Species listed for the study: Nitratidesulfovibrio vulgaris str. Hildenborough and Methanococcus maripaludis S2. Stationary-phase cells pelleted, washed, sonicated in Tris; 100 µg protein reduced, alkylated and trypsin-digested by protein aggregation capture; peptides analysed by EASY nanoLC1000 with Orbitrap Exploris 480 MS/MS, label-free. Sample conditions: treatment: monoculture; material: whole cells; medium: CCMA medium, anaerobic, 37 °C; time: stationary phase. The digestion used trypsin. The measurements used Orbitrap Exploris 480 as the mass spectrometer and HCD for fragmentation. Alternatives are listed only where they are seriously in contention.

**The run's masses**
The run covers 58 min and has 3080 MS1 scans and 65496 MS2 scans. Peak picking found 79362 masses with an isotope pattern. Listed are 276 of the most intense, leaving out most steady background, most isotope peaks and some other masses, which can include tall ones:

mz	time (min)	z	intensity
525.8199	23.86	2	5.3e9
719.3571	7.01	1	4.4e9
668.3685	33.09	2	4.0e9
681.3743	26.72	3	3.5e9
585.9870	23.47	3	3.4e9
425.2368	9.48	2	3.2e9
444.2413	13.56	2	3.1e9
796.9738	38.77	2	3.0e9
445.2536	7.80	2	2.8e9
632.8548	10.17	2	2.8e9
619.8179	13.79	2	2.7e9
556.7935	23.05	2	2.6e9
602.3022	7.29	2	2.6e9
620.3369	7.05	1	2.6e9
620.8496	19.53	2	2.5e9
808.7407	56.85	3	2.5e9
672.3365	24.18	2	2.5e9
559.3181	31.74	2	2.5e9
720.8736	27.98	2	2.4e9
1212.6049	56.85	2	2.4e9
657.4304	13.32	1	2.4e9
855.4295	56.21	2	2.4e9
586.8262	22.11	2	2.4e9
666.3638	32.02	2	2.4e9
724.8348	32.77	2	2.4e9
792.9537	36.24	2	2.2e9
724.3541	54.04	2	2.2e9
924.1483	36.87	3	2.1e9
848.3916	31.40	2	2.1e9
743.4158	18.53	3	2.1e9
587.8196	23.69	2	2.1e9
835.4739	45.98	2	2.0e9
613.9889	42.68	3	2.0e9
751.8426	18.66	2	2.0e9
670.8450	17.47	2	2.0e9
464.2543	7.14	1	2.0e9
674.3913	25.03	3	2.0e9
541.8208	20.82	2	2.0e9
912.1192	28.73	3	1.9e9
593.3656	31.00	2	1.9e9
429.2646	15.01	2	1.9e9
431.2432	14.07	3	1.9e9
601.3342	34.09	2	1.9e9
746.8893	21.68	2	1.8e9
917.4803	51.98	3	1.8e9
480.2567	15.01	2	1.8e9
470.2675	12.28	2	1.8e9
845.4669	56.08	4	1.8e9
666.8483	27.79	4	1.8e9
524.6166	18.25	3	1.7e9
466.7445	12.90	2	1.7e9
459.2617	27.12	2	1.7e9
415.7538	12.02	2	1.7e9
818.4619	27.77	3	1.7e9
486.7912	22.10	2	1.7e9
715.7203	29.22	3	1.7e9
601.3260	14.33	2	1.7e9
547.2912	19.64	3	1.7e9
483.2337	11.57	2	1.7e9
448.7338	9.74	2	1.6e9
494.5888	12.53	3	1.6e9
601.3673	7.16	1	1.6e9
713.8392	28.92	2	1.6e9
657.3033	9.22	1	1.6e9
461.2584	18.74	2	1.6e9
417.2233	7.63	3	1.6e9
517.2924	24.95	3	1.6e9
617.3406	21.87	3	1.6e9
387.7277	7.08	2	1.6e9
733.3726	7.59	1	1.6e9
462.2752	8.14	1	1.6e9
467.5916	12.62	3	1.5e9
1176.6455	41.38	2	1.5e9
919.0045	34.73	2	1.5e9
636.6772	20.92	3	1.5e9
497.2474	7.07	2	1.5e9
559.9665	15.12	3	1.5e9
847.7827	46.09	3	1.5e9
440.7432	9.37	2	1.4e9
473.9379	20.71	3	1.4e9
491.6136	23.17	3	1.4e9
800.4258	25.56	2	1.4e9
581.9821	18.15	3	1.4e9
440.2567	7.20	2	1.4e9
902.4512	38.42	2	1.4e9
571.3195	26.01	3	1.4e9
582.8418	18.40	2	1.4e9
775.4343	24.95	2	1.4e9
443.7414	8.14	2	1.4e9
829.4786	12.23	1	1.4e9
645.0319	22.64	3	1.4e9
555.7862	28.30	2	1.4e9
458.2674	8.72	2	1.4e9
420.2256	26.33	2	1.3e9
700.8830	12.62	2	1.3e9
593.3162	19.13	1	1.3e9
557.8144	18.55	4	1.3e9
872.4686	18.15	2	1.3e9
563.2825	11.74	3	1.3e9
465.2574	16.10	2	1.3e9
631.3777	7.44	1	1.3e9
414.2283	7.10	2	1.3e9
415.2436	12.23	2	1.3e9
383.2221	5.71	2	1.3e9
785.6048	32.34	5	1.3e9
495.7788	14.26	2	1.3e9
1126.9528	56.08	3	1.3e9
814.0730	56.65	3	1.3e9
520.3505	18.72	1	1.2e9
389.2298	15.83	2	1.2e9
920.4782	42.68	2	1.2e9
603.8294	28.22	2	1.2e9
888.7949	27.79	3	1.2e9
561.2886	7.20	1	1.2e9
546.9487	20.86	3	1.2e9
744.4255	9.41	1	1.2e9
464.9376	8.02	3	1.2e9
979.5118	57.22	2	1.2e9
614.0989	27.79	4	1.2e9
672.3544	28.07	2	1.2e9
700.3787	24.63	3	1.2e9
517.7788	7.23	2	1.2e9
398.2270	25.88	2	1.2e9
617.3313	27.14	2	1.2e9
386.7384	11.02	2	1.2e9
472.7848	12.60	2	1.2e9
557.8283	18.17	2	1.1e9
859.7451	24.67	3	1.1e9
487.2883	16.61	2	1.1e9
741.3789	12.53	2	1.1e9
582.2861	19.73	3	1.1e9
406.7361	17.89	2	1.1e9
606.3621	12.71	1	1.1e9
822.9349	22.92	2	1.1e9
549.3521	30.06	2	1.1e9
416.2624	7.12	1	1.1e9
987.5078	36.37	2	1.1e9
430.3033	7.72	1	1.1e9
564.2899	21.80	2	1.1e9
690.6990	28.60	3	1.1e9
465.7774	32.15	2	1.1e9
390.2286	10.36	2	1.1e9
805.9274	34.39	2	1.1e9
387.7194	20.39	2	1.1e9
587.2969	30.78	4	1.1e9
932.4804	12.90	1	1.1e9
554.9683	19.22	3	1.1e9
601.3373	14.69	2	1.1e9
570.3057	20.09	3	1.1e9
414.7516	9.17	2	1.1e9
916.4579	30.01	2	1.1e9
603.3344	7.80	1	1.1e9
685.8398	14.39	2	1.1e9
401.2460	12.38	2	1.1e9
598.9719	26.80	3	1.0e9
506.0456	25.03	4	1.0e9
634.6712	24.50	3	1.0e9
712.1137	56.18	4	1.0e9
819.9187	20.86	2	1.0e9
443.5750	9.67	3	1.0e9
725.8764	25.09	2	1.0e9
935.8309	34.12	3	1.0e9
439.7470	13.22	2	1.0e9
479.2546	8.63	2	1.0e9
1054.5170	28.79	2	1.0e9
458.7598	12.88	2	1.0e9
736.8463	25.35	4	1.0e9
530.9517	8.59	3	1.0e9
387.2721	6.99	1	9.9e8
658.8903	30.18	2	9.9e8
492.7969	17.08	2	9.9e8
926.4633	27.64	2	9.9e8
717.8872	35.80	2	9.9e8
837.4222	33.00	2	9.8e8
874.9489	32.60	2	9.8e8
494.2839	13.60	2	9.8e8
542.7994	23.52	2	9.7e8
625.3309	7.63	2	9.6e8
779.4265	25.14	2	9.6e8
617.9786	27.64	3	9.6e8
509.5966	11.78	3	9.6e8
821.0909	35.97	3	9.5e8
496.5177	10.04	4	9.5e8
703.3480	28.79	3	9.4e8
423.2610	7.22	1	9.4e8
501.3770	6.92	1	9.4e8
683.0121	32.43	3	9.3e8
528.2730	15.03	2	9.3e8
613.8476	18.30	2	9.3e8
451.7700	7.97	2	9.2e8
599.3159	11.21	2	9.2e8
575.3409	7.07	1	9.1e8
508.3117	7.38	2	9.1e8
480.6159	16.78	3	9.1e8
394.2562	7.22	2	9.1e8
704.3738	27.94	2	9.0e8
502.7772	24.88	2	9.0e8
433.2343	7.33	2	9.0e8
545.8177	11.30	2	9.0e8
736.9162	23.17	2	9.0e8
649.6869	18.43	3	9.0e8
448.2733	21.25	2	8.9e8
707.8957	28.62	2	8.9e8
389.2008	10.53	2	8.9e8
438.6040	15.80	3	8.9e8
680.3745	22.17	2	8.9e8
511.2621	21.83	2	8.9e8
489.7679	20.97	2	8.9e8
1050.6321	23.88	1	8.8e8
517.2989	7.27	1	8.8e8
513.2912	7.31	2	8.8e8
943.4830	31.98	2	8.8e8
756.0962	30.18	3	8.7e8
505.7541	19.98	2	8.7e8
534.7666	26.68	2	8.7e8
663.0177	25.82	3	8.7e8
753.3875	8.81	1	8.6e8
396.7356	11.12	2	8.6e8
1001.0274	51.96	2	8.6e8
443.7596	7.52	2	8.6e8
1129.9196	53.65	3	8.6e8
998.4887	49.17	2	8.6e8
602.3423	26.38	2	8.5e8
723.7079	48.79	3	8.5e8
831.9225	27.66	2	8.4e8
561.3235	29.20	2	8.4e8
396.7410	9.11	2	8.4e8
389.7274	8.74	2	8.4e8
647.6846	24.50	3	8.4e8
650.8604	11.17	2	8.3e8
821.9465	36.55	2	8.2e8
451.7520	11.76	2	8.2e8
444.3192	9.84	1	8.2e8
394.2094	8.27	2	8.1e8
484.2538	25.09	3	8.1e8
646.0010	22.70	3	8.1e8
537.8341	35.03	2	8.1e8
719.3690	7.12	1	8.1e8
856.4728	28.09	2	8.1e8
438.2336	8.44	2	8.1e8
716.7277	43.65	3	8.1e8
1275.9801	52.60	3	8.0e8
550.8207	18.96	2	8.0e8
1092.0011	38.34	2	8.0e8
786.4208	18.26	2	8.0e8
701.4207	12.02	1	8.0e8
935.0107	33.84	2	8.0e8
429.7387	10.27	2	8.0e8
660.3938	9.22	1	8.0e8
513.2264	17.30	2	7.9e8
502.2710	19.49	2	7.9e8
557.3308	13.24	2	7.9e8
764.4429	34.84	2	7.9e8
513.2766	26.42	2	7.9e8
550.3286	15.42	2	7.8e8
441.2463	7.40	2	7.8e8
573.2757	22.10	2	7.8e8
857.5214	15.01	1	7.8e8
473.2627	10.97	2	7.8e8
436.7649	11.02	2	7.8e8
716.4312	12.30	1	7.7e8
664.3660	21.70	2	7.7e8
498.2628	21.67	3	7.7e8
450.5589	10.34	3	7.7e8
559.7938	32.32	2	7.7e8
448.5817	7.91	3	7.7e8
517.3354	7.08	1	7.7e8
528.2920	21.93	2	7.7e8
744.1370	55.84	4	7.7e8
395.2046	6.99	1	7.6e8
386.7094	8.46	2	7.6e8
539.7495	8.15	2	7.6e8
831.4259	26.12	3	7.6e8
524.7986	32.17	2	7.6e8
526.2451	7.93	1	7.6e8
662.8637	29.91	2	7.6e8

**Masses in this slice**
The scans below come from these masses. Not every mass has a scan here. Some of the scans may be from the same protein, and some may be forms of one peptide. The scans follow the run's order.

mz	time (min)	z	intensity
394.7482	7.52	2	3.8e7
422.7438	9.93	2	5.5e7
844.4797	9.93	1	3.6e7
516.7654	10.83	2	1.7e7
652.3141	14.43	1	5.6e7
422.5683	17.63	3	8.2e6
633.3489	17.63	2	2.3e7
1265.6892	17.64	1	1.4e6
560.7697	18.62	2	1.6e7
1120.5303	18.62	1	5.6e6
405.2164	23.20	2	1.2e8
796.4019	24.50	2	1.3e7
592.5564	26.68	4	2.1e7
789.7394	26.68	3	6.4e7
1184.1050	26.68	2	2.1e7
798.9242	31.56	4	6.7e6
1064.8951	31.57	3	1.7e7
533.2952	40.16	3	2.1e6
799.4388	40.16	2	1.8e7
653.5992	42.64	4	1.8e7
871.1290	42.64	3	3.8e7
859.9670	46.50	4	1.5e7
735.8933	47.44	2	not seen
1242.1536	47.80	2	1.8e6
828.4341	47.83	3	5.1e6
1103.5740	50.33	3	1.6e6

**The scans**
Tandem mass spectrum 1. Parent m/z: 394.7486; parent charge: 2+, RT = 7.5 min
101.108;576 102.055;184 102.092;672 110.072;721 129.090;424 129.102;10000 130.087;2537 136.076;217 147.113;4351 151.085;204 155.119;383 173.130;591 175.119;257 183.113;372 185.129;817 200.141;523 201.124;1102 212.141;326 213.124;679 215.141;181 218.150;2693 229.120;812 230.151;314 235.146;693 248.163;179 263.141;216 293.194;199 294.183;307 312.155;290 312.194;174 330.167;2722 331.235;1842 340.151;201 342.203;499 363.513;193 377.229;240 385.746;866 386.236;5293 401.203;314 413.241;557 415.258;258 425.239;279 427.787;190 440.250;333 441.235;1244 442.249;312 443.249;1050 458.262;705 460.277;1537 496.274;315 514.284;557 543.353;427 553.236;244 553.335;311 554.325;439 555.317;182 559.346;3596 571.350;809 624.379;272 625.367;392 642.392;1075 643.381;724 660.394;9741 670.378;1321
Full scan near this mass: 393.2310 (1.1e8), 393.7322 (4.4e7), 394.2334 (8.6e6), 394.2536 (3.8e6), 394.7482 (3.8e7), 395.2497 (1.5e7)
Best match: KTVEIAK (99%)
Matched peaks:
* 101.108 = a1
* 102.055 = imm. E
* 129.102 = y1-H2O
* 130.087 = y1-NH3
* 147.113 = y1
* 185.129 = internal-IA
* 200.141 = y2-H2O
* 201.124 = y2-NH3
* 212.141 = b2-H2O
* 213.124 = b2-NH3
* 218.150 = y2
* 229.120 = internal-VE
* 230.151 = b2
* 312.155 = internal-TVE-H2O
* 312.194 = b3-NH3
* 330.167 = internal-TVE
* 331.235 = y3
* 342.203 = internal-VEI
* 385.746 = p-H2O 2+
* 386.236 = p-NH3 2+
* 413.241 = internal-VEIA
* 440.250 = b4-H2O
* 441.235 = b4-NH3
* 443.249 = y4-NH3
* 458.262 = b4
* 460.277 = y4
* 543.353 = a5
* 553.335 = b5-H2O
* 554.325 = b5-NH3
* 559.346 = y5
* 571.350 = b5
* 624.379 = b6-H2O
* 660.394 = y6

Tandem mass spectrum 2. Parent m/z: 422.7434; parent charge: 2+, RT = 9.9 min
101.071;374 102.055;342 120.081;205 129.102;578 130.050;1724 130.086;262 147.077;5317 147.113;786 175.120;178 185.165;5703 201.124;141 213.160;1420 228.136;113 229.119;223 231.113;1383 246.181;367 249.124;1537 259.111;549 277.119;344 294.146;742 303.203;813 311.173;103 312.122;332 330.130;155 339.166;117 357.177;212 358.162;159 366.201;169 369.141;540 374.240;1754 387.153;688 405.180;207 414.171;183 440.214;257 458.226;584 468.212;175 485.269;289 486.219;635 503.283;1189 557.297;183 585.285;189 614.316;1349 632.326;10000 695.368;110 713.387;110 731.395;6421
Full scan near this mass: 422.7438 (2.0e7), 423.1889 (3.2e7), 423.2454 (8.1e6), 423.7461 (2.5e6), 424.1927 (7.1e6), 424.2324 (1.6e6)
Best match: IVEEAGVK (99%)
Matched peaks:
* 102.055 = imm. E
* 129.102 = y1-H2O
* 130.086 = y1-NH3
* 147.113 = y1
* 185.165 = a2
* 201.124 = internal-VE-CO
* 213.160 = b2
* 228.136 = internal-AGV
* 229.119 = internal-VE
* 246.181 = y2
* 303.203 = y3
* 312.122 = internal-EEA-H2O
* 330.130 = internal-EEA
* 357.177 = internal-EAGV
* 358.162 = internal-VEE
* 366.201 = y7 2+
* 374.240 = y4
* 387.153 = internal-EEAG
* 485.269 = y5-H2O
* 503.283 = y5
* 614.316 = y6-H2O
* 632.326 = y6
* 713.387 = y7-H2O
* 731.395 = y7

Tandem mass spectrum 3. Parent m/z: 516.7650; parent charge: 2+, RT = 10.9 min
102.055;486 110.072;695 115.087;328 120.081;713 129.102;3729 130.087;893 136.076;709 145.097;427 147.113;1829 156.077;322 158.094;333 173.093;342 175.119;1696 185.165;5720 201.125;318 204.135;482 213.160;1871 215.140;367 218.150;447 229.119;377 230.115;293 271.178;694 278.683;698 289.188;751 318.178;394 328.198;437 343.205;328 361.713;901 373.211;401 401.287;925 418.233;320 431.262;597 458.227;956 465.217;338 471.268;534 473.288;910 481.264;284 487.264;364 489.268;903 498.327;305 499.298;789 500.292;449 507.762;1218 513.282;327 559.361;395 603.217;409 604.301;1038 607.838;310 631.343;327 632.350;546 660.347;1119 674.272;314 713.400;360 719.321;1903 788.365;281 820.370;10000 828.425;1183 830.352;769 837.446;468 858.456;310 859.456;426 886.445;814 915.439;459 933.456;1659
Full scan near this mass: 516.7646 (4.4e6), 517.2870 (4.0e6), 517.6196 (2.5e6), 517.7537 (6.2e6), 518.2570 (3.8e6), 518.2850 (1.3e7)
Best match: VLTDDAEAAK (50%); alternatively VITDDAEAAK (50%)
Leucine and isoleucine cannot be told apart here.
Matched peaks (first sequence):
* 102.055 = imm. E
* 129.102 = y1-H2O
* 130.087 = y1-NH3
* 147.113 = y1
* 185.165 = a2
* 201.125 = y2-NH3
* 213.160 = b2
* 215.140 = internal-LT
* 218.150 = y2
* 271.178 = y3-H2O
* 289.188 = y3
* 418.233 = y4
* 458.227 = y9-H2O 2+
* 489.268 = y5
* 507.762 = p-H2O 2+
* 604.301 = y6
* 719.321 = y7
* 820.370 = y8
* 915.439 = y9-H2O
* 933.456 = y9
Likely also present: RKGELEDYKLNGK [z=3] - y2 204.135, y3 318.178, y4 431.262, b4 471.268, y5 559.361, b6 713.400, b7 828.425, y7 837.446

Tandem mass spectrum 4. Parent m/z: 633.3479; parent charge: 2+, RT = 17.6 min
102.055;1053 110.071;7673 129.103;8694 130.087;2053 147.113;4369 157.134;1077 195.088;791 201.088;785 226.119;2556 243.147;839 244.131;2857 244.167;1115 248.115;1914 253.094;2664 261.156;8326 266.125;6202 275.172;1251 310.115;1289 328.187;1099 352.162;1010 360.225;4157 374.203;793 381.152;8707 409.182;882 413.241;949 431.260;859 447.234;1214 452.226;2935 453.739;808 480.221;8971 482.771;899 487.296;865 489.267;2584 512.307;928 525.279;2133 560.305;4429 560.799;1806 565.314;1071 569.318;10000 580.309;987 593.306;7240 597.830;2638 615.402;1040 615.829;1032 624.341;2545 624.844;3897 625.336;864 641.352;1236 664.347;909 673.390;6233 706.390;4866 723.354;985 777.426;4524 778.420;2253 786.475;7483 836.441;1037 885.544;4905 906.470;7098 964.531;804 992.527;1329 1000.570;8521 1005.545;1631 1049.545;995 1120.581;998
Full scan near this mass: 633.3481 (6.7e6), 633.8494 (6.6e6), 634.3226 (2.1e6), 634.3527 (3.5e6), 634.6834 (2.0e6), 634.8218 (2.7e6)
Best match: AGHDVILAEVNK (99%)
Matched peaks:
* 102.055 = imm. E
* 110.071 = imm. H
* 129.103 = y1-H2O
* 130.087 = y1-NH3
* 147.113 = y1
* 195.088 = internal-GH
* 201.088 = internal-AE
* 243.147 = y2-H2O
* 244.131 = y2-NH3
* 248.115 = b3-H2O
* 253.094 = internal-HD
* 261.156 = y2
* 266.125 = b3
* 310.115 = internal-GHD
* 328.187 = internal-DVI
* 352.162 = internal-HDV
* 360.225 = y3
* 381.152 = b4
* 409.182 = internal-GHDV
* 413.241 = internal-LAEV
* 452.226 = a5
* 453.739 = b9 2+
* 480.221 = b5
* 489.267 = y4
* 560.305 = y5
* 560.799 = y10-NH3 2+
* 565.314 = a6
* 569.318 = y10 2+
* 593.306 = b6
* 597.830 = y11 2+
* 624.341 = p-H2O 2+
* 624.844 = p-H2O 2+ isotope
* 673.390 = y6
* 706.390 = b7
* 777.426 = b8
* 786.475 = y7
* 885.544 = y8
* 906.470 = b9
* 1000.570 = y9
* 1005.545 = b10

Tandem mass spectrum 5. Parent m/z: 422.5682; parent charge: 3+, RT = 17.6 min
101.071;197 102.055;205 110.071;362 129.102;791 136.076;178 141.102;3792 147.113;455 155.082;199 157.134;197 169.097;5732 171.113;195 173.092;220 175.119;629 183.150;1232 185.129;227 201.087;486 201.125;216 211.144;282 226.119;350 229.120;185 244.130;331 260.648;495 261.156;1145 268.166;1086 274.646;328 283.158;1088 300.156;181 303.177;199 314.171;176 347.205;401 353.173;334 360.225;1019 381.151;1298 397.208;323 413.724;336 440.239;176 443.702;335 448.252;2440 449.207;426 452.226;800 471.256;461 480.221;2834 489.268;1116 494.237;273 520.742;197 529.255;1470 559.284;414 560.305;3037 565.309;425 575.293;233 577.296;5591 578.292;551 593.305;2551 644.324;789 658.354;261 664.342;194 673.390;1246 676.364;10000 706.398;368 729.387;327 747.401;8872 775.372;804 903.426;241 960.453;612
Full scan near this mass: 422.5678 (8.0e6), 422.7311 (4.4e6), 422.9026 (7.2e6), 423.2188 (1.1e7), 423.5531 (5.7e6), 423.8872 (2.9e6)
The same neutral mass as scan 4, in a different charge state and at about the same time. Recurring here: scan 4's b5, b6, y1, y2, y3, y4, y5 and y6.
Best match: AGHDVILAEVNK (99%)
Matched peaks:
* 101.071 = a2
* 102.055 = imm. E
* 110.071 = imm. H
* 129.102 = y1-H2O
* 147.113 = y1
* 244.130 = y2-NH3
* 261.156 = y2
* 300.156 = internal-AEV
* 314.171 = internal-LAE
* 360.225 = y3
* 381.151 = b4
* 452.226 = a5
* 471.256 = y4-H2O
* 480.221 = b5
* 489.268 = y4
* 560.305 = y5
* 565.309 = a6
* 575.293 = b6-H2O
* 593.305 = b6
* 673.390 = y6

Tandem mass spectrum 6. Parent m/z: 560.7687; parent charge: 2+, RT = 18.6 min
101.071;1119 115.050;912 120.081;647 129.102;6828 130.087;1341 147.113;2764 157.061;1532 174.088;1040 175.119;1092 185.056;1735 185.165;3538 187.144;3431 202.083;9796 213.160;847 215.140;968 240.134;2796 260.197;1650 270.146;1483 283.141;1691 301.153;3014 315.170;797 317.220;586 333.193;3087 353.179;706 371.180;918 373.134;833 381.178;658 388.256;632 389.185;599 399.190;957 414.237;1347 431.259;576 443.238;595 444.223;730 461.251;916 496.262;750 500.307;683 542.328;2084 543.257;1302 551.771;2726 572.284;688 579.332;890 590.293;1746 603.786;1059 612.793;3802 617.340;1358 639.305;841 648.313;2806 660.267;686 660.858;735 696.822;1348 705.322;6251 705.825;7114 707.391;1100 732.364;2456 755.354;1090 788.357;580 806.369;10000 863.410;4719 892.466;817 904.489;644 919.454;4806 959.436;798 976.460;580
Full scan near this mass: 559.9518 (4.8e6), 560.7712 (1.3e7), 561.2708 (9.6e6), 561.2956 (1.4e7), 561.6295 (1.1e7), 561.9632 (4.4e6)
Best match: SNLTDEQWK (99%)
Matched peaks:
* 101.071 = imm. Q
* 129.102 = y1-H2O
* 130.087 = y1-NH3
* 147.113 = y1
* 174.088 = a2
* 185.056 = b2-NH3
* 202.083 = b2
* 315.170 = b3
* 333.193 = y2
* 373.134 = internal-DEQ
* 399.190 = b4-NH3
* 443.238 = y3-H2O
* 444.223 = y3-NH3
* 461.251 = y3
* 572.284 = y4-H2O
* 590.293 = y4
* 705.322 = y5
* 806.369 = y6
* 919.454 = y7

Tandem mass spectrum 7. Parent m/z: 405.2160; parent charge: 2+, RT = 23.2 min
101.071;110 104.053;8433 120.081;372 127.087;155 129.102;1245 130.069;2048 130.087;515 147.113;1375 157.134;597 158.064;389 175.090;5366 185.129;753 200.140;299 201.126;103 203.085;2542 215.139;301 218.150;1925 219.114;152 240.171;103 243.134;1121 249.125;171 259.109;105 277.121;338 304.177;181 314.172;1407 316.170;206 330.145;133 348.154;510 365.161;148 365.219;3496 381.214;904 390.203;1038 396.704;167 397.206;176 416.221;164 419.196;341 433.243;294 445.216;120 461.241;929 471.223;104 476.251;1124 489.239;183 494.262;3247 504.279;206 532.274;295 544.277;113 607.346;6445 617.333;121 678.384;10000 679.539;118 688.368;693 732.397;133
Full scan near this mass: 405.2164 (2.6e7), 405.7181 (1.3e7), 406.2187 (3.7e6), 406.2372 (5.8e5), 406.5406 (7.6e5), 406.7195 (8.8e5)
Best match: MAIEFAK (99%)
Matched peaks:
* 104.053 = imm. M
* 120.081 = imm. F
* 129.102 = y1-H2O
* 130.087 = y1-NH3
* 147.113 = y1
* 157.134 = internal-AI-CO
* 175.090 = a2
* 185.129 = internal-AI
* 200.140 = y2-H2O
* 201.126 = y2-NH3
* 203.085 = b2
* 215.139 = internal-IE-CO
* 218.150 = y2
* 219.114 = internal-FA
* 243.134 = internal-IE
* 249.125 = internal-EF-CO
* 259.109 = internal-EF-H2O
* 277.121 = internal-EF
* 304.177 = y5 2+
* 314.172 = internal-AIE
* 316.170 = b3
* 330.145 = internal-EFA-H2O
* 348.154 = internal-EFA
* 365.219 = y3
* 390.203 = internal-IEF
* 396.704 = p-NH3 2+
* 445.216 = b4
* 461.241 = internal-AIEF
* 476.251 = y4-H2O
* 494.262 = y4
* 607.346 = y5
* 678.384 = y6

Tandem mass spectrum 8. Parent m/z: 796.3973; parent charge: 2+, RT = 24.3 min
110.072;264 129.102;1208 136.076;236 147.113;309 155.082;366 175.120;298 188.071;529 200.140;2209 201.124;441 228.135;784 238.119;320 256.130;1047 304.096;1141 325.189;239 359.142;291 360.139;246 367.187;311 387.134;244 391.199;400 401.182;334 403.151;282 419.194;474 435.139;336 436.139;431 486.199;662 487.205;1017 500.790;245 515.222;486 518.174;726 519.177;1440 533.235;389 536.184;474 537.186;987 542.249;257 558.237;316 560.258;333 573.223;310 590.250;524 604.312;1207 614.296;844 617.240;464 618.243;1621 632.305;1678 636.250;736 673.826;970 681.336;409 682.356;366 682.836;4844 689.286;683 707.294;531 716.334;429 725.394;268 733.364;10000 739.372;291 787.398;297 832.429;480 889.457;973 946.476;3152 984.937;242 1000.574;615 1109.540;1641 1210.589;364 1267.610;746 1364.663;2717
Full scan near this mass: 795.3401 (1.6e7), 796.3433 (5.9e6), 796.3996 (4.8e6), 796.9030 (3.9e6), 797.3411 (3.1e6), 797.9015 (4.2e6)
Best match: NLPGTYGGVPPYGGSR (99%)
Matched peaks:
* 136.076 = imm. Y
* 155.082 = internal-PG
* 175.120 = y1
* 200.140 = a2
* 228.135 = b2
* 238.119 = internal-PGT-H2O
* 256.130 = internal-PGT
* 325.189 = b3
* 419.194 = internal-PGTY
* 533.235 = internal-PGTYGG
* 673.826 = y14-H2O 2+
* 682.836 = y14 2+
* 716.334 = y7-NH3
* 733.364 = y7
* 739.372 = y15 2+
* 787.398 = p-H2O 2+
* 832.429 = y8
* 889.457 = y9
* 946.476 = y10
* 1109.540 = y11
* 1210.589 = y12
* 1267.610 = y13
* 1364.663 = y14

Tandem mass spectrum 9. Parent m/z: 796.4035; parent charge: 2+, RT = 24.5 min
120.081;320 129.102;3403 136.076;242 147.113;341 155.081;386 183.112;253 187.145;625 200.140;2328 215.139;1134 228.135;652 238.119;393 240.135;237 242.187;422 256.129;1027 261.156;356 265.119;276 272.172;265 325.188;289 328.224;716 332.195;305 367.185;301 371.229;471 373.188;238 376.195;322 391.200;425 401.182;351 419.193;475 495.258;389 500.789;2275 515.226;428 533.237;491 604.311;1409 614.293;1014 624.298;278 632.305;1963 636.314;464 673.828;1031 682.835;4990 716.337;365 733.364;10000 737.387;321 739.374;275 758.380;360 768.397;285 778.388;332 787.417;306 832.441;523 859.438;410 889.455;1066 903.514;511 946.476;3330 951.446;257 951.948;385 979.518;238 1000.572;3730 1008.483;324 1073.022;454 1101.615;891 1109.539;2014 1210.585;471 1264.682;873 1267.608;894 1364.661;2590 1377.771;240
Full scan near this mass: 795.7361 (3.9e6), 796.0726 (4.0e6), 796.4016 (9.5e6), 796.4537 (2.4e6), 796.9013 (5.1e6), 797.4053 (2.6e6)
Same precursor as scan 8 and at about the same time. The peaks in common include scan 8's y9, y10, y11, y12, y13, y14, y14 2+ and y15 2+.
Best match: NLPGTYGGVPPYGGSR (99%)
Matched peaks:
* 136.076 = imm. Y
* 155.081 = internal-PG
* 200.140 = a2
* 228.135 = b2
* 238.119 = internal-PGT-H2O
* 256.129 = internal-PGT
* 265.119 = internal-TY
* 325.188 = b3
* 376.195 = y4
* 419.193 = internal-PGTY
* 533.237 = internal-PGTYGG
* 636.314 = y6
* 673.828 = y14-H2O 2+
* 682.835 = y14 2+
* 716.337 = y7-NH3
* 733.364 = y7
* 739.374 = y15 2+
* 832.441 = y8
* 859.438 = b9
* 889.455 = y9
* 946.476 = y10
* 1109.539 = y11
* 1210.585 = y12
* 1267.608 = y13
* 1364.661 = y14

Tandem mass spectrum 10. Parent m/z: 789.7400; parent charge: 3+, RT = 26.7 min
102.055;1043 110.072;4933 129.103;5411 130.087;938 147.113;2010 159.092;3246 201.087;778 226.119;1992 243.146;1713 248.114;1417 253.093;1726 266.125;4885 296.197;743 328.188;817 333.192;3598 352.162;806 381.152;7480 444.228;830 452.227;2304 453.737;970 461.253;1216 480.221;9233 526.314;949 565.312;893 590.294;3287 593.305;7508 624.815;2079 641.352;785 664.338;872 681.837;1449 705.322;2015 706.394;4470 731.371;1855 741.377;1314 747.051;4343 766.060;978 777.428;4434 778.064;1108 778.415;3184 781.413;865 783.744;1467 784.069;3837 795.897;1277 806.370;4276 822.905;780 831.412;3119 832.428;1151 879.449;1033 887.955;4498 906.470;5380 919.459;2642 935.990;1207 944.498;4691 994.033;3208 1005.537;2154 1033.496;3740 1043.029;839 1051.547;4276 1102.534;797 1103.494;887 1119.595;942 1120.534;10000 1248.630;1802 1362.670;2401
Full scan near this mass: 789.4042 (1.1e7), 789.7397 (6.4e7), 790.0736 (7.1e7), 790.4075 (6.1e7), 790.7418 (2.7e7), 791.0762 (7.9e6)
Against scan 5, the neutral mass is about 1101.52 Da heavier. Recurring here: that scan's b4, b5, b6 and y1. Shifted by that mass: scan 5's y2 to 1362.670 (y11 here).
Best match: AGHDVILAEVNKSNLTDEQWK (99%)
Matched peaks:
* 102.055 = imm. E
* 110.072 = imm. H
* 129.103 = y1-H2O
* 130.087 = y1-NH3
* 147.113 = y1
* 159.092 = imm. W
* 201.087 = internal-AE
* 243.146 = internal-NK
* 248.114 = b3-H2O
* 253.093 = internal-HD
* 266.125 = b3
* 328.188 = internal-DVI
* 333.192 = y2
* 352.162 = internal-HDV
* 381.152 = b4
* 444.228 = y3-NH3
* 452.227 = a5
* 453.737 = b9 2+
* 461.253 = y3
* 480.221 = b5
* 565.312 = a6
* 590.294 = y4
* 593.305 = b6
* 624.815 = y10 2+
* 681.837 = y11 2+
* 705.322 = y5
* 706.394 = b7
* 731.371 = y12 2+
* 747.051 = y19 3+
* 766.060 = y20 3+
* 777.428 = b8
* 784.069 = p-NH3 3+
* 795.897 = y13 2+
* 806.370 = y6
* 822.905 = y14-NH3 2+
* 831.412 = y14 2+
* 879.449 = y15-NH3 2+
* 887.955 = y15 2+
* 906.470 = b9
* 919.459 = y7
* 935.990 = y16-NH3 2+
* 944.498 = y16 2+
* 994.033 = y17 2+
* 1005.537 = b10
* 1033.496 = y8
* 1043.029 = y18-NH3 2+
* 1051.547 = y18 2+
* 1103.494 = y9-NH3
* 1120.534 = y9
* 1248.630 = y10
* 1362.670 = y11

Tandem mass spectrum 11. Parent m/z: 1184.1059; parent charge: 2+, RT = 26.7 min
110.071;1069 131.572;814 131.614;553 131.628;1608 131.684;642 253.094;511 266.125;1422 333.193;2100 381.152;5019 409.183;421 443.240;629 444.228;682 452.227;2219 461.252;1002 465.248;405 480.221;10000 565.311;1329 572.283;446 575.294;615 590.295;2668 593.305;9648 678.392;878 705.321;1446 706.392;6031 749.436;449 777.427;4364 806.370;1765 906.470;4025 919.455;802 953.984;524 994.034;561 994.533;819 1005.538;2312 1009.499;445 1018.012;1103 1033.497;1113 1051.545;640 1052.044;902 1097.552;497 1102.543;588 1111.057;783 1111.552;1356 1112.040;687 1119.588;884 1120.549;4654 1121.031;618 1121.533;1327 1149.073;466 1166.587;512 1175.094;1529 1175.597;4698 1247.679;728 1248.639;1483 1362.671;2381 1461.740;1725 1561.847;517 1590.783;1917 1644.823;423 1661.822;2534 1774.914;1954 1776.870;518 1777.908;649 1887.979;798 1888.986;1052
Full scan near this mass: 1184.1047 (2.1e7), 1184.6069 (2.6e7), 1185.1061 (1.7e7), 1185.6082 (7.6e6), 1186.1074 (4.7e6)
The same neutral mass as scan 10, in a different charge state and at about the same time. Shared peaks include scan 10's y5, y6, y7, y8, y10, y11, y17 2+ and y18 2+.
Best match: AGHDVILAEVNKSNLTDEQWK (99%)
Matched peaks:
* 110.071 = imm. H
* 253.094 = internal-HD
* 266.125 = b3
* 333.193 = y2
* 381.152 = b4
* 409.183 = internal-GHDV
* 443.240 = y3-H2O
* 444.228 = y3-NH3
* 452.227 = a5
* 461.252 = y3
* 465.248 = internal-HDVI
* 480.221 = b5
* 565.311 = a6
* 572.283 = y4-H2O
* 575.294 = b6-H2O
* 590.295 = y4
* 593.305 = b6
* 678.392 = a7
* 705.321 = y5
* 706.392 = b7
* 749.436 = a8
* 777.427 = b8
* 806.370 = y6
* 906.470 = b9
* 919.455 = y7
* 953.984 = b18 2+
* 994.034 = y17 2+
* 994.533 = y17 2+ isotope
* 1005.538 = b10
* 1009.499 = b19-NH3 2+
* 1018.012 = b19 2+
* 1033.497 = y8
* 1051.545 = y18 2+
* 1052.044 = y18 2+ isotope
* 1111.057 = b20 2+
* 1111.552 = y19-NH3 2+
* 1119.588 = b11
* 1175.094 = p-H2O 2+
* 1175.597 = p-NH3 2+
* 1247.679 = b12
* 1248.639 = y10
* 1362.671 = y11
* 1461.740 = y12
* 1561.847 = b15
* 1590.783 = y13
* 1661.822 = y14
* 1774.914 = y15
* 1777.908 = b17
* 1887.979 = y16
* 1888.986 = y16 isotope

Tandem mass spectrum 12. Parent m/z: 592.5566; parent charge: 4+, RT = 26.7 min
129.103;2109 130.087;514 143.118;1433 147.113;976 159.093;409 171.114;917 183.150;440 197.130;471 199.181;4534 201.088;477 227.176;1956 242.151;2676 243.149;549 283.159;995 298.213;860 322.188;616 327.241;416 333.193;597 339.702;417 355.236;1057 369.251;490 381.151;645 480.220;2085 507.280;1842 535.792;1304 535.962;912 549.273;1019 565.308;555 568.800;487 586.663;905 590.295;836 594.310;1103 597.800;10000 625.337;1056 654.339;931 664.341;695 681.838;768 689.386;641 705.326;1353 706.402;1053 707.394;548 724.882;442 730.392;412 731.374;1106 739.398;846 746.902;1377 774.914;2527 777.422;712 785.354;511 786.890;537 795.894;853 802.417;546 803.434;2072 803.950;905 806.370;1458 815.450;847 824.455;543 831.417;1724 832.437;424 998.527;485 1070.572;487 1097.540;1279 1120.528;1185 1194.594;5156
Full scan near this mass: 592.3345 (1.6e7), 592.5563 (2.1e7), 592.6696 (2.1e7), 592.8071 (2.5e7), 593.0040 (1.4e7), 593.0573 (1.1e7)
The same neutral mass as scan 11, at another charge and at about the same time. Recurring here: that scan's b4, b5, b8, y2, y4, y5 and y6.
Best match: AGHDVILAEVNKSNLTDEQWK (99%)
Matched peaks:
* 129.103 = y1-H2O
* 130.087 = y1-NH3
* 147.113 = y1
* 159.093 = imm. W
* 333.193 = y2
* 381.151 = b4
* 480.220 = b5
* 590.295 = y4
* 681.838 = y11 2+
* 705.326 = y5
* 724.882 = b14 2+
* 731.374 = y12 2+
* 777.422 = b8
* 786.890 = y13-H2O 2+
* 795.894 = y13 2+
* 806.370 = y6
* 831.417 = y14 2+
* 1120.528 = y9
Likely also present: IIAAVIPPSKGNYEFR [z=3] - b2 227.176, b3 298.213, y2 322.188, b4 369.251, y6 785.354, y9 1097.540, y10 1194.594

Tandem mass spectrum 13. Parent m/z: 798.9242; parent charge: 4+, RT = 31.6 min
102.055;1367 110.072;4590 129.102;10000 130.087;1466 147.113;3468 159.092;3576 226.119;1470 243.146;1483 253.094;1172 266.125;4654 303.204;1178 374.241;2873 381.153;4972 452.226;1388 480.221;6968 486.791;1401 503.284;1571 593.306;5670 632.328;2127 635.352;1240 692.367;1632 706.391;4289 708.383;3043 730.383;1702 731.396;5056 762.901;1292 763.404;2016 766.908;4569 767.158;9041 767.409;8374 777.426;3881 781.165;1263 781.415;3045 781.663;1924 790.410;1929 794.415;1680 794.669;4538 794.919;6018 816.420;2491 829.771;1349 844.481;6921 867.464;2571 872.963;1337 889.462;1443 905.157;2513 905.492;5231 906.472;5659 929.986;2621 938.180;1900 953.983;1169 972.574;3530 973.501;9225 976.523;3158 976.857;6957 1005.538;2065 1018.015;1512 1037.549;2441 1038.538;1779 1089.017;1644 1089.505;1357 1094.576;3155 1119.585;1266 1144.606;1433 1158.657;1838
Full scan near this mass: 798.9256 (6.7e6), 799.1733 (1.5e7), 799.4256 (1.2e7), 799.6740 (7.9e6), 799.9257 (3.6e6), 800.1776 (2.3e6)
Relative to scan 10, the neutral mass is about 825.47 Da heavier. Shared peaks include scan 10's b4, b5, b6, b7, b8, b9, b10 and y1. Moved by the same mass, divided by the ion's charge: scan 10's y2 to 1158.657 (y10 here), y10 2+ to 1037.549 (y18 2+ here), y11 2+ to 1094.576 (y19 2+ here).
Best match: AGHDVILAEVNKSNLTDEQWKIVEEAGVK (99%)
Matched peaks:
* 102.055 = imm. E
* 110.072 = imm. H
* 129.102 = y1-H2O
* 130.087 = y1-NH3
* 147.113 = y1
* 159.092 = imm. W
* 243.146 = internal-NK
* 253.094 = internal-HD
* 266.125 = b3
* 303.204 = y3
* 374.241 = y4
* 381.153 = b4
* 452.226 = a5
* 480.221 = b5
* 486.791 = y9 2+
* 503.284 = y5
* 593.306 = b6
* 632.328 = y6
* 635.352 = y11-NH3 2+
* 706.391 = b7
* 708.383 = y12 2+
* 731.396 = y7
* 766.908 = y27 4+
* 767.158 = y27 4+ isotope
* 767.409 = y27 4+ 2nd isotope
* 777.426 = b8
* 781.165 = y28 4+
* 781.415 = y28 4+ isotope
* 781.663 = y28 4+ 2nd isotope
* 794.415 = p-H2O 4+
* 794.669 = p-NH3 4+
* 794.919 = p-NH3 4+ isotope
* 816.420 = y14 2+
* 829.771 = y22 3+
* 844.481 = y8
* 867.464 = y23 3+
* 872.963 = y15 2+
* 889.462 = b17 2+
* 905.157 = y24 3+
* 905.492 = y24 3+ isotope
* 906.472 = b9
* 929.986 = y16 2+
* 938.180 = y25 3+
* 953.983 = b18 2+
* 972.574 = y9
* 973.501 = y17 2+
* 976.523 = y26 3+
* 976.857 = y26 3+ isotope
* 1005.538 = b10
* 1018.015 = b19 2+
* 1037.549 = y18 2+
* 1094.576 = y19 2+
* 1119.585 = b11
* 1158.657 = y10

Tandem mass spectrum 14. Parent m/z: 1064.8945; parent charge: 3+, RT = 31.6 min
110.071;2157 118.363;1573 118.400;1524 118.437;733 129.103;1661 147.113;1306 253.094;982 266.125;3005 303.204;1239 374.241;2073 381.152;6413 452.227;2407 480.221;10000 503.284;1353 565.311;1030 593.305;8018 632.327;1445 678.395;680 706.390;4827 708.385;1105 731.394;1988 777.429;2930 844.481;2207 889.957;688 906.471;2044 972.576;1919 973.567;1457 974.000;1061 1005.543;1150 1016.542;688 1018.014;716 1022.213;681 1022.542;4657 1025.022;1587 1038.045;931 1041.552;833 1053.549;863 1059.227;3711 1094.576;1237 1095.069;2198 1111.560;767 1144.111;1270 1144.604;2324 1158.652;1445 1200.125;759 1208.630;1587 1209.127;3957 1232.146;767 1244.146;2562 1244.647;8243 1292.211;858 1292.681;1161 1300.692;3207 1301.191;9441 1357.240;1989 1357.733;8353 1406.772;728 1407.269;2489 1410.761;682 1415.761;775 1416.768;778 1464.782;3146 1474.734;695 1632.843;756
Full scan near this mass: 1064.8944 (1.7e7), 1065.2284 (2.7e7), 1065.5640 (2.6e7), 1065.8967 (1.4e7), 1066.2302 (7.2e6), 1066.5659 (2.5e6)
The same neutral mass as scan 13, in a different charge state and at about the same time. Shared peaks include scan 13's y5, y6, y7, y8, y9, y10, y12 2+ and y19 2+.
Best match: AGHDVILAEVNKSNLTDEQWKIVEEAGVK (99%)
Matched peaks:
* 110.071 = imm. H
* 129.103 = y1-H2O
* 147.113 = y1
* 253.094 = internal-HD
* 266.125 = b3
* 303.204 = y3
* 374.241 = y4
* 381.152 = b4
* 452.227 = a5
* 480.221 = b5
* 503.284 = y5
* 565.311 = a6
* 593.305 = b6
* 632.327 = y6
* 678.395 = a7
* 706.390 = b7
* 708.385 = y12 2+
* 731.394 = y7
* 777.429 = b8
* 844.481 = y8
* 906.471 = b9
* 972.576 = y9
* 1005.543 = b10
* 1018.014 = b19 2+
* 1022.213 = y27 3+
* 1059.227 = p-NH3 3+
* 1094.576 = y19 2+
* 1095.069 = y19 2+ isotope
* 1144.111 = y20 2+
* 1144.604 = y20 2+ isotope
* 1158.652 = y10
* 1200.125 = y21-NH3 2+
* 1208.630 = y21 2+
* 1209.127 = y21 2+ isotope
* 1244.146 = y22 2+
* 1300.692 = y23 2+
* 1301.191 = y23 2+ isotope
* 1357.240 = y24 2+
* 1406.772 = y25 2+
* 1415.761 = y12
* 1416.768 = y12 isotope

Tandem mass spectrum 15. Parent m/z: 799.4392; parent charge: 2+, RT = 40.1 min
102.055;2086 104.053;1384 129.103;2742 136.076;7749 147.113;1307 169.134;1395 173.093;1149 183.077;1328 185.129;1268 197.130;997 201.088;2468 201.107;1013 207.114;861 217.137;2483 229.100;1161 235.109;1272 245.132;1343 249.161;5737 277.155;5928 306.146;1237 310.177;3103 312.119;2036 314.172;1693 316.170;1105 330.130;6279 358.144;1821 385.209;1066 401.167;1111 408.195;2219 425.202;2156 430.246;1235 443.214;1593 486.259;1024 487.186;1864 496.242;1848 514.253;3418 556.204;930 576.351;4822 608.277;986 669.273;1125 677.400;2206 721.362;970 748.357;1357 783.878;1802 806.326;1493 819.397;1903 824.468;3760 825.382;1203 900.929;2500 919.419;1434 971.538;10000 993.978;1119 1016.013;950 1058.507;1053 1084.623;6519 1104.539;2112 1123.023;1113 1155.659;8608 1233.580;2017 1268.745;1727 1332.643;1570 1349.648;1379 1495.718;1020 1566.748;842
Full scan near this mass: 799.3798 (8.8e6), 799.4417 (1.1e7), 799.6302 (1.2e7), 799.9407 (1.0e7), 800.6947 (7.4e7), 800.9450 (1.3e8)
Best match: EAEIAIFFTPFGKK (99%)
Matched peaks:
* 102.055 = a1
* 129.103 = y1-H2O
* 147.113 = y1
* 173.093 = a2
* 183.077 = b2-H2O
* 185.129 = internal-IA
* 201.088 = b2
* 312.119 = b3-H2O
* 314.172 = internal-AEI
* 330.130 = b3
* 385.209 = internal-AEIA
* 425.202 = b4-H2O
* 430.246 = internal-PFGK
* 443.214 = b4
* 486.259 = a5
* 496.242 = b5-H2O
* 514.253 = b5
* 576.351 = y5
* 677.400 = y6
* 824.468 = y7
* 971.538 = y8
* 1084.623 = y9
* 1155.659 = y10
* 1268.745 = y11
Likely also present: LYMIAEPMEESVYAAYVEGKLHDEDYK [z=4] - b2 277.155, y2 310.177, b3 408.195, y5 669.273, b6 721.362, y7 919.419, y9 1104.539, y10 1233.580, y11 1332.643, y12 1495.718, y13 1566.748

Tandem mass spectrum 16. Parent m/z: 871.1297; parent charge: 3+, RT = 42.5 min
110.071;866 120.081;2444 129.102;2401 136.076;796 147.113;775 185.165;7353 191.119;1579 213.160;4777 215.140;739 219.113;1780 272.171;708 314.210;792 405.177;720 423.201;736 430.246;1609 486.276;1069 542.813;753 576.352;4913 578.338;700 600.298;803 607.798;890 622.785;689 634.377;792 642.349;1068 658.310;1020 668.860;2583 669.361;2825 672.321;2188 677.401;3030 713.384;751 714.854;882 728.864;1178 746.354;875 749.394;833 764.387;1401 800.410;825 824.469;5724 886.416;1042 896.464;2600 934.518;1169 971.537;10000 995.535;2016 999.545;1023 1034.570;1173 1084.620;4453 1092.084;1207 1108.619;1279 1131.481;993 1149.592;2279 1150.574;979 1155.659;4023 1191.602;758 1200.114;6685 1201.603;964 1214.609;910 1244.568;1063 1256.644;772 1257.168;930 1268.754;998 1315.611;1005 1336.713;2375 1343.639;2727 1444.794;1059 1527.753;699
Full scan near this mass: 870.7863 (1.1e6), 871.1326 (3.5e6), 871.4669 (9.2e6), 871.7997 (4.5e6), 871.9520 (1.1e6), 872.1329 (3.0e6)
Best match: VLTDDAEAAKEAEIAIFFTPFGKK (50%); alternatively VITDDAEAAKEAEIAIFFTPFGKK (50%)
Leucine and isoleucine cannot be told apart here.
Matched peaks (first sequence):
* 120.081 = imm. F
* 129.102 = y1-H2O
* 147.113 = y1
* 185.165 = a2
* 213.160 = b2
* 215.140 = internal-LT
* 314.210 = b3
* 430.246 = internal-PFGK
* 486.276 = y8 2+
* 542.813 = y9 2+
* 576.352 = y5
* 578.338 = y10 2+
* 607.798 = b12 2+
* 672.321 = b13 2+
* 677.401 = y6
* 728.864 = b14 2+
* 764.387 = b15 2+
* 800.410 = y22 3+
* 824.469 = y7
* 886.416 = b9
* 934.518 = y17 2+
* 971.537 = y8
* 1034.570 = y19 2+
* 1084.620 = y9
* 1092.084 = y20 2+
* 1149.592 = y21 2+
* 1155.659 = y10
* 1191.602 = y22-NH3 2+
* 1200.114 = y22 2+
* 1214.609 = b12
* 1256.644 = y23 2+
* 1268.754 = y11
* 1343.639 = b13
* 1527.753 = b15

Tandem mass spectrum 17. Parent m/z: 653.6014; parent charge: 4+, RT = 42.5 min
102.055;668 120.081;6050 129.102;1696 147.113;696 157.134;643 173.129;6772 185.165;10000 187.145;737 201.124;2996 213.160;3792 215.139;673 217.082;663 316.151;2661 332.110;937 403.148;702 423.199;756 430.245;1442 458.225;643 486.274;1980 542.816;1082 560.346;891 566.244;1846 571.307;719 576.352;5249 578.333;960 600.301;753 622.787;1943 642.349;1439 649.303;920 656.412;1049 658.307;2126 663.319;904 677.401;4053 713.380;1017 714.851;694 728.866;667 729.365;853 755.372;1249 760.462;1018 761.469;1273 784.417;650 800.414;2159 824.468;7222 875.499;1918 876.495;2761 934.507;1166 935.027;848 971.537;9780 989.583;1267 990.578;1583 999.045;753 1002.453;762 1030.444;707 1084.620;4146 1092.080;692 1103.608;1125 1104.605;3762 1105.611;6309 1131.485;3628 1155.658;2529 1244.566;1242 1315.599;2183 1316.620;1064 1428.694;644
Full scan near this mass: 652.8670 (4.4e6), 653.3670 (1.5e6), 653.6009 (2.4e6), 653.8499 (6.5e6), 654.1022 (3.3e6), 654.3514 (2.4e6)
Best match: VLTDDAEAAKEAEIAIFFTPFGKK (45%); alternatively VITDDAEAAKEAEIAIFFTPFGKK (45%)
Leucine and isoleucine cannot be told apart here.
Matched peaks (first sequence):
* 102.055 = imm. E
* 120.081 = imm. F
* 129.102 = y1-H2O
* 147.113 = y1
* 185.165 = a2
* 187.145 = internal-LT-CO
* 213.160 = b2
* 215.139 = internal-LT
* 217.082 = internal-TD
* 332.110 = internal-TDD
* 403.148 = internal-TDDA
* 430.245 = internal-PFGK
* 458.225 = internal-KEAE
* 486.274 = y8 2+
* 542.816 = y9 2+
* 576.352 = y5
* 578.333 = y10 2+
* 663.319 = b13-H2O 2+
* 677.401 = y6
* 728.866 = b14 2+
* 729.365 = b14 2+ isotope
* 755.372 = b15-H2O 2+
* 800.414 = y22 3+
* 824.468 = y7
* 971.537 = y8
* 999.045 = y18 2+
* 1084.620 = y9
* 1092.080 = y20 2+
* 1155.658 = y10

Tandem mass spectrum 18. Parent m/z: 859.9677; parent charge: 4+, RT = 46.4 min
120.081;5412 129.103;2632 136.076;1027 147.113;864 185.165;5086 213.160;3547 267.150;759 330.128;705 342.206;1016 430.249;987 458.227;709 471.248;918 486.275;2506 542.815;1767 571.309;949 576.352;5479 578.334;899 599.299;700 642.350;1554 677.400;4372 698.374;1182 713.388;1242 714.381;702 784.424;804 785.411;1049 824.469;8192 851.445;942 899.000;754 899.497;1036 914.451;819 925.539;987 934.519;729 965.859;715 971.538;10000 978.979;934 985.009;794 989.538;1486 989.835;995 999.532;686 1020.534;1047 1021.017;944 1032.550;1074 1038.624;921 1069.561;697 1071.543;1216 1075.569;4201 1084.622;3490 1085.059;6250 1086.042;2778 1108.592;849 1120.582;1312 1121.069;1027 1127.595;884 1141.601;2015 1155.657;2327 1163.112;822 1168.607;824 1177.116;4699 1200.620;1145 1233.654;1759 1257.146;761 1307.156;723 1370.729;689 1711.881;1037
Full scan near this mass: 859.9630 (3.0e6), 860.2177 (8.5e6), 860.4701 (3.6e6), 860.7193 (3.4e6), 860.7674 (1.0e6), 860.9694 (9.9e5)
Best match: IVEEAGVKVLTDDAEAAKEAEIAIFFTPFGKK (50%); alternatively IVEEAGVKVITDDAEAAKEAEIAIFFTPFGKK (50%)
Leucine and isoleucine cannot be told apart here.
Matched peaks (first sequence):
* 120.081 = imm. F
* 129.103 = y1-H2O
* 147.113 = y1
* 185.165 = a2
* 213.160 = b2
* 330.128 = internal-EEA
* 342.206 = b3
* 430.249 = internal-PFGK
* 458.227 = internal-KEAE
* 471.248 = b4
* 486.275 = y8 2+
* 542.815 = y9 2+
* 571.309 = a6
* 576.352 = y5
* 578.334 = y10 2+
* 599.299 = b6
* 677.400 = y6
* 698.374 = b7
* 785.411 = b15 2+
* 824.469 = y7
* 899.000 = y16 2+
* 899.497 = y16 2+ isotope
* 925.539 = b9
* 934.519 = y17 2+
* 965.859 = y27 3+
* 971.538 = y8
* 985.009 = b19 2+
* 989.538 = y28 3+
* 1020.534 = b20 2+
* 1032.550 = y29 3+
* 1038.624 = b10
* 1075.569 = y30 3+
* 1084.622 = y9
* 1085.059 = b21 2+
* 1108.592 = y31 3+
* 1141.601 = b22 2+
* 1155.657 = y10
* 1168.607 = b23-NH3 2+
* 1177.116 = b23 2+
* 1233.654 = b24 2+
* 1711.881 = b17

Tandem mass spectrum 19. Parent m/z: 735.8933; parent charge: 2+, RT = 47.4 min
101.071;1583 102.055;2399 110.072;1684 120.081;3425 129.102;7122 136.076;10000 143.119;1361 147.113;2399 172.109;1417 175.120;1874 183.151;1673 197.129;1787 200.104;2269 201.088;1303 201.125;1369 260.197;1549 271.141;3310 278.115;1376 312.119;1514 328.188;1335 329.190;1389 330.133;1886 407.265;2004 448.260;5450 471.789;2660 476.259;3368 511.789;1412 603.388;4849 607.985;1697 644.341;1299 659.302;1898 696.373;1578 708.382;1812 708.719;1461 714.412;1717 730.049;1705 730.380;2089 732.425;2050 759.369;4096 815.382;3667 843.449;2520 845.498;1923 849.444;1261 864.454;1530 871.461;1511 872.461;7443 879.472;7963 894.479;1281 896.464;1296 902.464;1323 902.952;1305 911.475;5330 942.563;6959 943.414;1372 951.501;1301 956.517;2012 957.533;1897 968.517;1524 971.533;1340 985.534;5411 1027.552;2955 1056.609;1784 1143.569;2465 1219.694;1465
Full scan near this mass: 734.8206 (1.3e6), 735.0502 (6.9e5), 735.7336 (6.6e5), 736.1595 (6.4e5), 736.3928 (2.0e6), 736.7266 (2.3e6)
Best match: EAEIAIFFTPFGK selected as M+1 (99%)
Matched peaks:
* 102.055 = a1
* 120.081 = imm. F
* 129.102 = y1-H2O
* 147.113 = y1
* 201.088 = b2
* 312.119 = b3-H2O
* 330.133 = b3
* 448.260 = y4
* 696.373 = y6
* 843.449 = y7
* 956.517 = y8
* 1027.552 = y9

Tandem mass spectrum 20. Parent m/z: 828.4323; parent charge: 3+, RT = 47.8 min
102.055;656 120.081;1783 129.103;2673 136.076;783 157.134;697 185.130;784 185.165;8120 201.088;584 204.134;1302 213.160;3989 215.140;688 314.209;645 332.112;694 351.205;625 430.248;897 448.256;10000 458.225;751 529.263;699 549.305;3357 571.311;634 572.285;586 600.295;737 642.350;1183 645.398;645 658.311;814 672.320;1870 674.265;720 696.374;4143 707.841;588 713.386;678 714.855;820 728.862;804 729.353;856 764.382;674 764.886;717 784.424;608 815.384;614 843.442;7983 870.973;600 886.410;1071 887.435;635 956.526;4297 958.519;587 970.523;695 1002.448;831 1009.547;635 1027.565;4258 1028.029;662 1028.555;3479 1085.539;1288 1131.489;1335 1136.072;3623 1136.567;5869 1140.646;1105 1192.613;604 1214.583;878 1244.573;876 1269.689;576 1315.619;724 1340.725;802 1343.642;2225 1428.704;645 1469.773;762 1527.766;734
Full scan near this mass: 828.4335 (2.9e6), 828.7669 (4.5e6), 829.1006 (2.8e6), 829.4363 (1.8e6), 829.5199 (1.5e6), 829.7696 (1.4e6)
Best match: VLTDDAEAAKEAEIAIFFTPFGK (50%); alternatively VITDDAEAAKEAEIAIFFTPFGK (50%)
Leucine and isoleucine cannot be told apart here.
Matched peaks (first sequence):
* 102.055 = imm. E
* 120.081 = imm. F
* 129.103 = y1-H2O
* 157.134 = internal-IA-CO
* 185.130 = internal-IA
* 185.165 = a2
* 201.088 = internal-AE
* 204.134 = y2
* 213.160 = b2
* 215.140 = internal-LT
* 314.209 = b3
* 332.112 = internal-TDD
* 351.205 = y3
* 430.248 = y4-H2O
* 448.256 = y4
* 458.225 = internal-KEAE
* 549.305 = y5
* 572.285 = b11 2+
* 672.320 = b13 2+
* 696.374 = y6
* 728.862 = b14 2+
* 764.382 = b15 2+
* 764.886 = b15 2+ isotope
* 815.384 = b8
* 843.442 = y7
* 886.410 = b9
* 956.526 = y8
* 970.523 = y18 2+
* 1009.547 = y9-H2O
* 1027.565 = y9
* 1028.029 = y19 2+
* 1085.539 = y20 2+
* 1136.072 = y21 2+
* 1136.567 = y21 2+ isotope
* 1140.646 = y10
* 1192.613 = y22 2+
* 1214.583 = b12
* 1269.689 = y11
* 1340.725 = y12
* 1343.642 = b13
* 1469.773 = y13
* 1527.766 = b15

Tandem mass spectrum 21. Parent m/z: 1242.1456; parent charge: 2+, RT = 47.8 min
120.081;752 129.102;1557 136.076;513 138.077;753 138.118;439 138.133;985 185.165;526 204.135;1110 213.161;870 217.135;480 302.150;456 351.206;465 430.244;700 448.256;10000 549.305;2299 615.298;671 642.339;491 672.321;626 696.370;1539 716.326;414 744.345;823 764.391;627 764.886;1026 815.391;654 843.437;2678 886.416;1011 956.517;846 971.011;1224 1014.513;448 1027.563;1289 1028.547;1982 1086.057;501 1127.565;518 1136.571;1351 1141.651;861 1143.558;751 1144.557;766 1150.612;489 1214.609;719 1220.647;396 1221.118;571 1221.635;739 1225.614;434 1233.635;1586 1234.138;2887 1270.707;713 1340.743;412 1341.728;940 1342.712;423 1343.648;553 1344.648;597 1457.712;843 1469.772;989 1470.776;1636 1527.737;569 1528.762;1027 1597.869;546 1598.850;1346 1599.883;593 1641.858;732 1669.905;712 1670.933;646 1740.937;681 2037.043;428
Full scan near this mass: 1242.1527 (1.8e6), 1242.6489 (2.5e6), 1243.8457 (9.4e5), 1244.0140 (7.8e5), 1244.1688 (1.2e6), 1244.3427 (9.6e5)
Best match: VLTDDAEAAKEAEIAIFFTPFGK (50%); alternatively VITDDAEAAKEAEIAIFFTPFGK (50%)
Leucine and isoleucine cannot be told apart here.
Matched peaks (first sequence):
* 120.081 = imm. F
* 129.102 = y1-H2O
* 185.165 = a2
* 204.135 = y2
* 213.161 = b2
* 302.150 = internal-PFG
* 351.206 = y3
* 430.244 = y4-H2O
* 448.256 = y4
* 549.305 = y5
* 615.298 = b6
* 672.321 = b13 2+
* 696.370 = y6
* 744.345 = b7
* 764.391 = b15 2+
* 764.886 = b15 2+ isotope
* 815.391 = b8
* 843.437 = y7
* 886.416 = b9
* 956.517 = y8
* 1014.513 = b10
* 1027.563 = y9
* 1127.565 = y21-NH3 2+
* 1143.558 = b11
* 1144.557 = b11 isotope
* 1214.609 = b12
* 1233.635 = p-NH3 2+
* 1234.138 = p-NH3 2+ isotope
* 1340.743 = y12
* 1343.648 = b13
* 1344.648 = b13 isotope
* 1469.772 = y13
* 1470.776 = y13 isotope
* 1527.737 = b15
* 1597.869 = y14
* 2037.043 = y19-H2O

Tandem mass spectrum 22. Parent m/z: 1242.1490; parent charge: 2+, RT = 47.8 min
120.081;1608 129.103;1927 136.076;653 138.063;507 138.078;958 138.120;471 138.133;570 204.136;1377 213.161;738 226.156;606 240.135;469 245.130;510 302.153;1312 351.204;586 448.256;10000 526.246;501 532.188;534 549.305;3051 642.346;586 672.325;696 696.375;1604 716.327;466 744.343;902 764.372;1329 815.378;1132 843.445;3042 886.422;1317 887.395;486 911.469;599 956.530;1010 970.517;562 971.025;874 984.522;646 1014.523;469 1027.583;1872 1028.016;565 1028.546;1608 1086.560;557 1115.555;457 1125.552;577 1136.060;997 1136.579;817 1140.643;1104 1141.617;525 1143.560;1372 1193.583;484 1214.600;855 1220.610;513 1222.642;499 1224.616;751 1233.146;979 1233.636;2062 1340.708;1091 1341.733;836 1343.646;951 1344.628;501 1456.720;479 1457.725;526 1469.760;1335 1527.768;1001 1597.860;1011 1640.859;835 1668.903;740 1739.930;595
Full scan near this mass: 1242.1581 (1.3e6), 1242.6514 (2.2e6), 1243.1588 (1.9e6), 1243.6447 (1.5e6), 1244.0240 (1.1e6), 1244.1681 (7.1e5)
Best match: VLTDDAEAAKEAEIAIFFTPFGK (50%); alternatively VITDDAEAAKEAEIAIFFTPFGK (50%)
Leucine and isoleucine cannot be told apart here.
Matched peaks (first sequence):
* 120.081 = imm. F
* 129.103 = y1-H2O
* 204.136 = y2
* 213.161 = b2
* 245.130 = internal-PF
* 302.153 = internal-PFG
* 351.204 = y3
* 448.256 = y4
* 526.246 = b5-H2O
* 549.305 = y5
* 672.325 = b13 2+
* 696.375 = y6
* 744.343 = b7
* 764.372 = b15 2+
* 815.378 = b8
* 843.445 = y7
* 886.422 = b9
* 956.530 = y8
* 970.517 = y18 2+
* 971.025 = y18 2+ isotope
* 1014.523 = b10
* 1028.016 = y19 2+
* 1115.555 = a11
* 1125.552 = b11-H2O
* 1136.060 = y21 2+
* 1140.643 = y10
* 1143.560 = b11
* 1214.600 = b12
* 1233.146 = p-H2O 2+
* 1233.636 = p-NH3 2+
* 1340.708 = y12
* 1343.646 = b13
* 1456.720 = b14
* 1457.725 = b14 isotope
* 1469.760 = y13
* 1527.768 = b15
* 1597.860 = y14
* 1640.859 = b16
* 1668.903 = y15
* 1739.930 = y16

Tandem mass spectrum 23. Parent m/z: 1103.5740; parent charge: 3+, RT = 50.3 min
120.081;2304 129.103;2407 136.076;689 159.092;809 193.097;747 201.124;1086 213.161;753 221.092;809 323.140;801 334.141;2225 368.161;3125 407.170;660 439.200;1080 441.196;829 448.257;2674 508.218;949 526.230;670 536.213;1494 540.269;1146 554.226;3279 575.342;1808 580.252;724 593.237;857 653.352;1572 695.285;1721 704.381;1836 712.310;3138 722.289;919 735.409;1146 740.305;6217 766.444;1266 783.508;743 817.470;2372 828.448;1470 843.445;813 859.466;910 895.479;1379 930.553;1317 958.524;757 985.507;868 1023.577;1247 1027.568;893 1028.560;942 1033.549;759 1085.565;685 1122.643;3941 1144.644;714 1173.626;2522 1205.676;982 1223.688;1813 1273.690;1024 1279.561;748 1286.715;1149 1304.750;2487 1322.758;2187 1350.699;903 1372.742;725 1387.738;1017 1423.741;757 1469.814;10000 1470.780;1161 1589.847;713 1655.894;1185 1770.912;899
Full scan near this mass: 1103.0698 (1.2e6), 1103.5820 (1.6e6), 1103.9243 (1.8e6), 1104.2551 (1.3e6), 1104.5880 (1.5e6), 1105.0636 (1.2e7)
Best match: IVEEAGVKVLTDDAEAAKEAEIAIFFTPFGK (30%); alternatively IVEEAGVKVITDDAEAAKEAEIAIFFTPFGK (30%)
Leucine and isoleucine cannot be told apart here.
Matched peaks (first sequence):
* 120.081 = imm. F
* 129.103 = y1-H2O
* 213.161 = b2
* 448.257 = y4
* 843.445 = y7
* 1027.568 = y9
* 1122.643 = b11-NH3
* 1423.741 = b14-NH3
* 1470.780 = b28-H2O 2+

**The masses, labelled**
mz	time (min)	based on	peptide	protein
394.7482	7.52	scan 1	KTVEIAK	hmdII
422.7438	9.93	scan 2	IVEEAGVK	hmdII
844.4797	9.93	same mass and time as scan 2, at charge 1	IVEEAGVK	hmdII
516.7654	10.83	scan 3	VLTDDAEAAK (I or L uncertain)	hmdII
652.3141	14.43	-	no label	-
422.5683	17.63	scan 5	AGHDVILAEVNK	hmdII
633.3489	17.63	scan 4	AGHDVILAEVNK	hmdII
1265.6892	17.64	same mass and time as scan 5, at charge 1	AGHDVILAEVNK	hmdII
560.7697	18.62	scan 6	SNLTDEQWK	hmdII
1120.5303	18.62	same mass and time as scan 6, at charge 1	SNLTDEQWK	hmdII
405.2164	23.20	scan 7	MAIEFAK	hmdII
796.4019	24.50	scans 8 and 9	NLPGTYGGVPPYGGSR	hmdII
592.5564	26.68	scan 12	AGHDVILAEVNKSNLTDEQWK	hmdII
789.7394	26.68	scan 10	AGHDVILAEVNKSNLTDEQWK	hmdII
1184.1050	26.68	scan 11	AGHDVILAEVNKSNLTDEQWK	hmdII
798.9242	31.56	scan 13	AGHDVILAEVNKSNLTDEQWKIVEEAGVK	hmdII
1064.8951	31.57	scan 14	AGHDVILAEVNKSNLTDEQWKIVEEAGVK	hmdII
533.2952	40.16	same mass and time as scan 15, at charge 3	EAEIAIFFTPFGKK	hmdII
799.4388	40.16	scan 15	EAEIAIFFTPFGKK	hmdII
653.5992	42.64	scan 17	VLTDDAEAAKEAEIAIFFTPFGKK (I or L uncertain)	hmdII
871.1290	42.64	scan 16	VLTDDAEAAKEAEIAIFFTPFGKK (I or L uncertain)	hmdII
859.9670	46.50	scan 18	IVEEAGVKVLTDDAEAAKEAEIAIFFTPFGKK (I or L uncertain)	hmdII
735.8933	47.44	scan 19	EAEIAIFFTPFGK selected as M+1	hmdII
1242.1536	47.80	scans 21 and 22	VLTDDAEAAKEAEIAIFFTPFGK (I or L uncertain)	hmdII
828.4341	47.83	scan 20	VLTDDAEAAKEAEIAIFFTPFGK (I or L uncertain)	hmdII
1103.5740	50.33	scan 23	IVEEAGVKVLTDDAEAAKEAEIAIFFTPFGK (only a guess)	hmdII, if the peptide is right

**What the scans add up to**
- Scans 1, 2, 3, 4, 5, 6, 7, 8, 9, 10, 11, 12, 13, 14, 15, 16, 17, 18, 19, 20, 21 and 22: 14 peptides of H(2)-forming methylenetetrahydromethanopterin dehydrogenase related protein (hmdII, Q6LWJ3). These scans cover residues 19-100 of its 341 residues. Scan 23 may belong here too.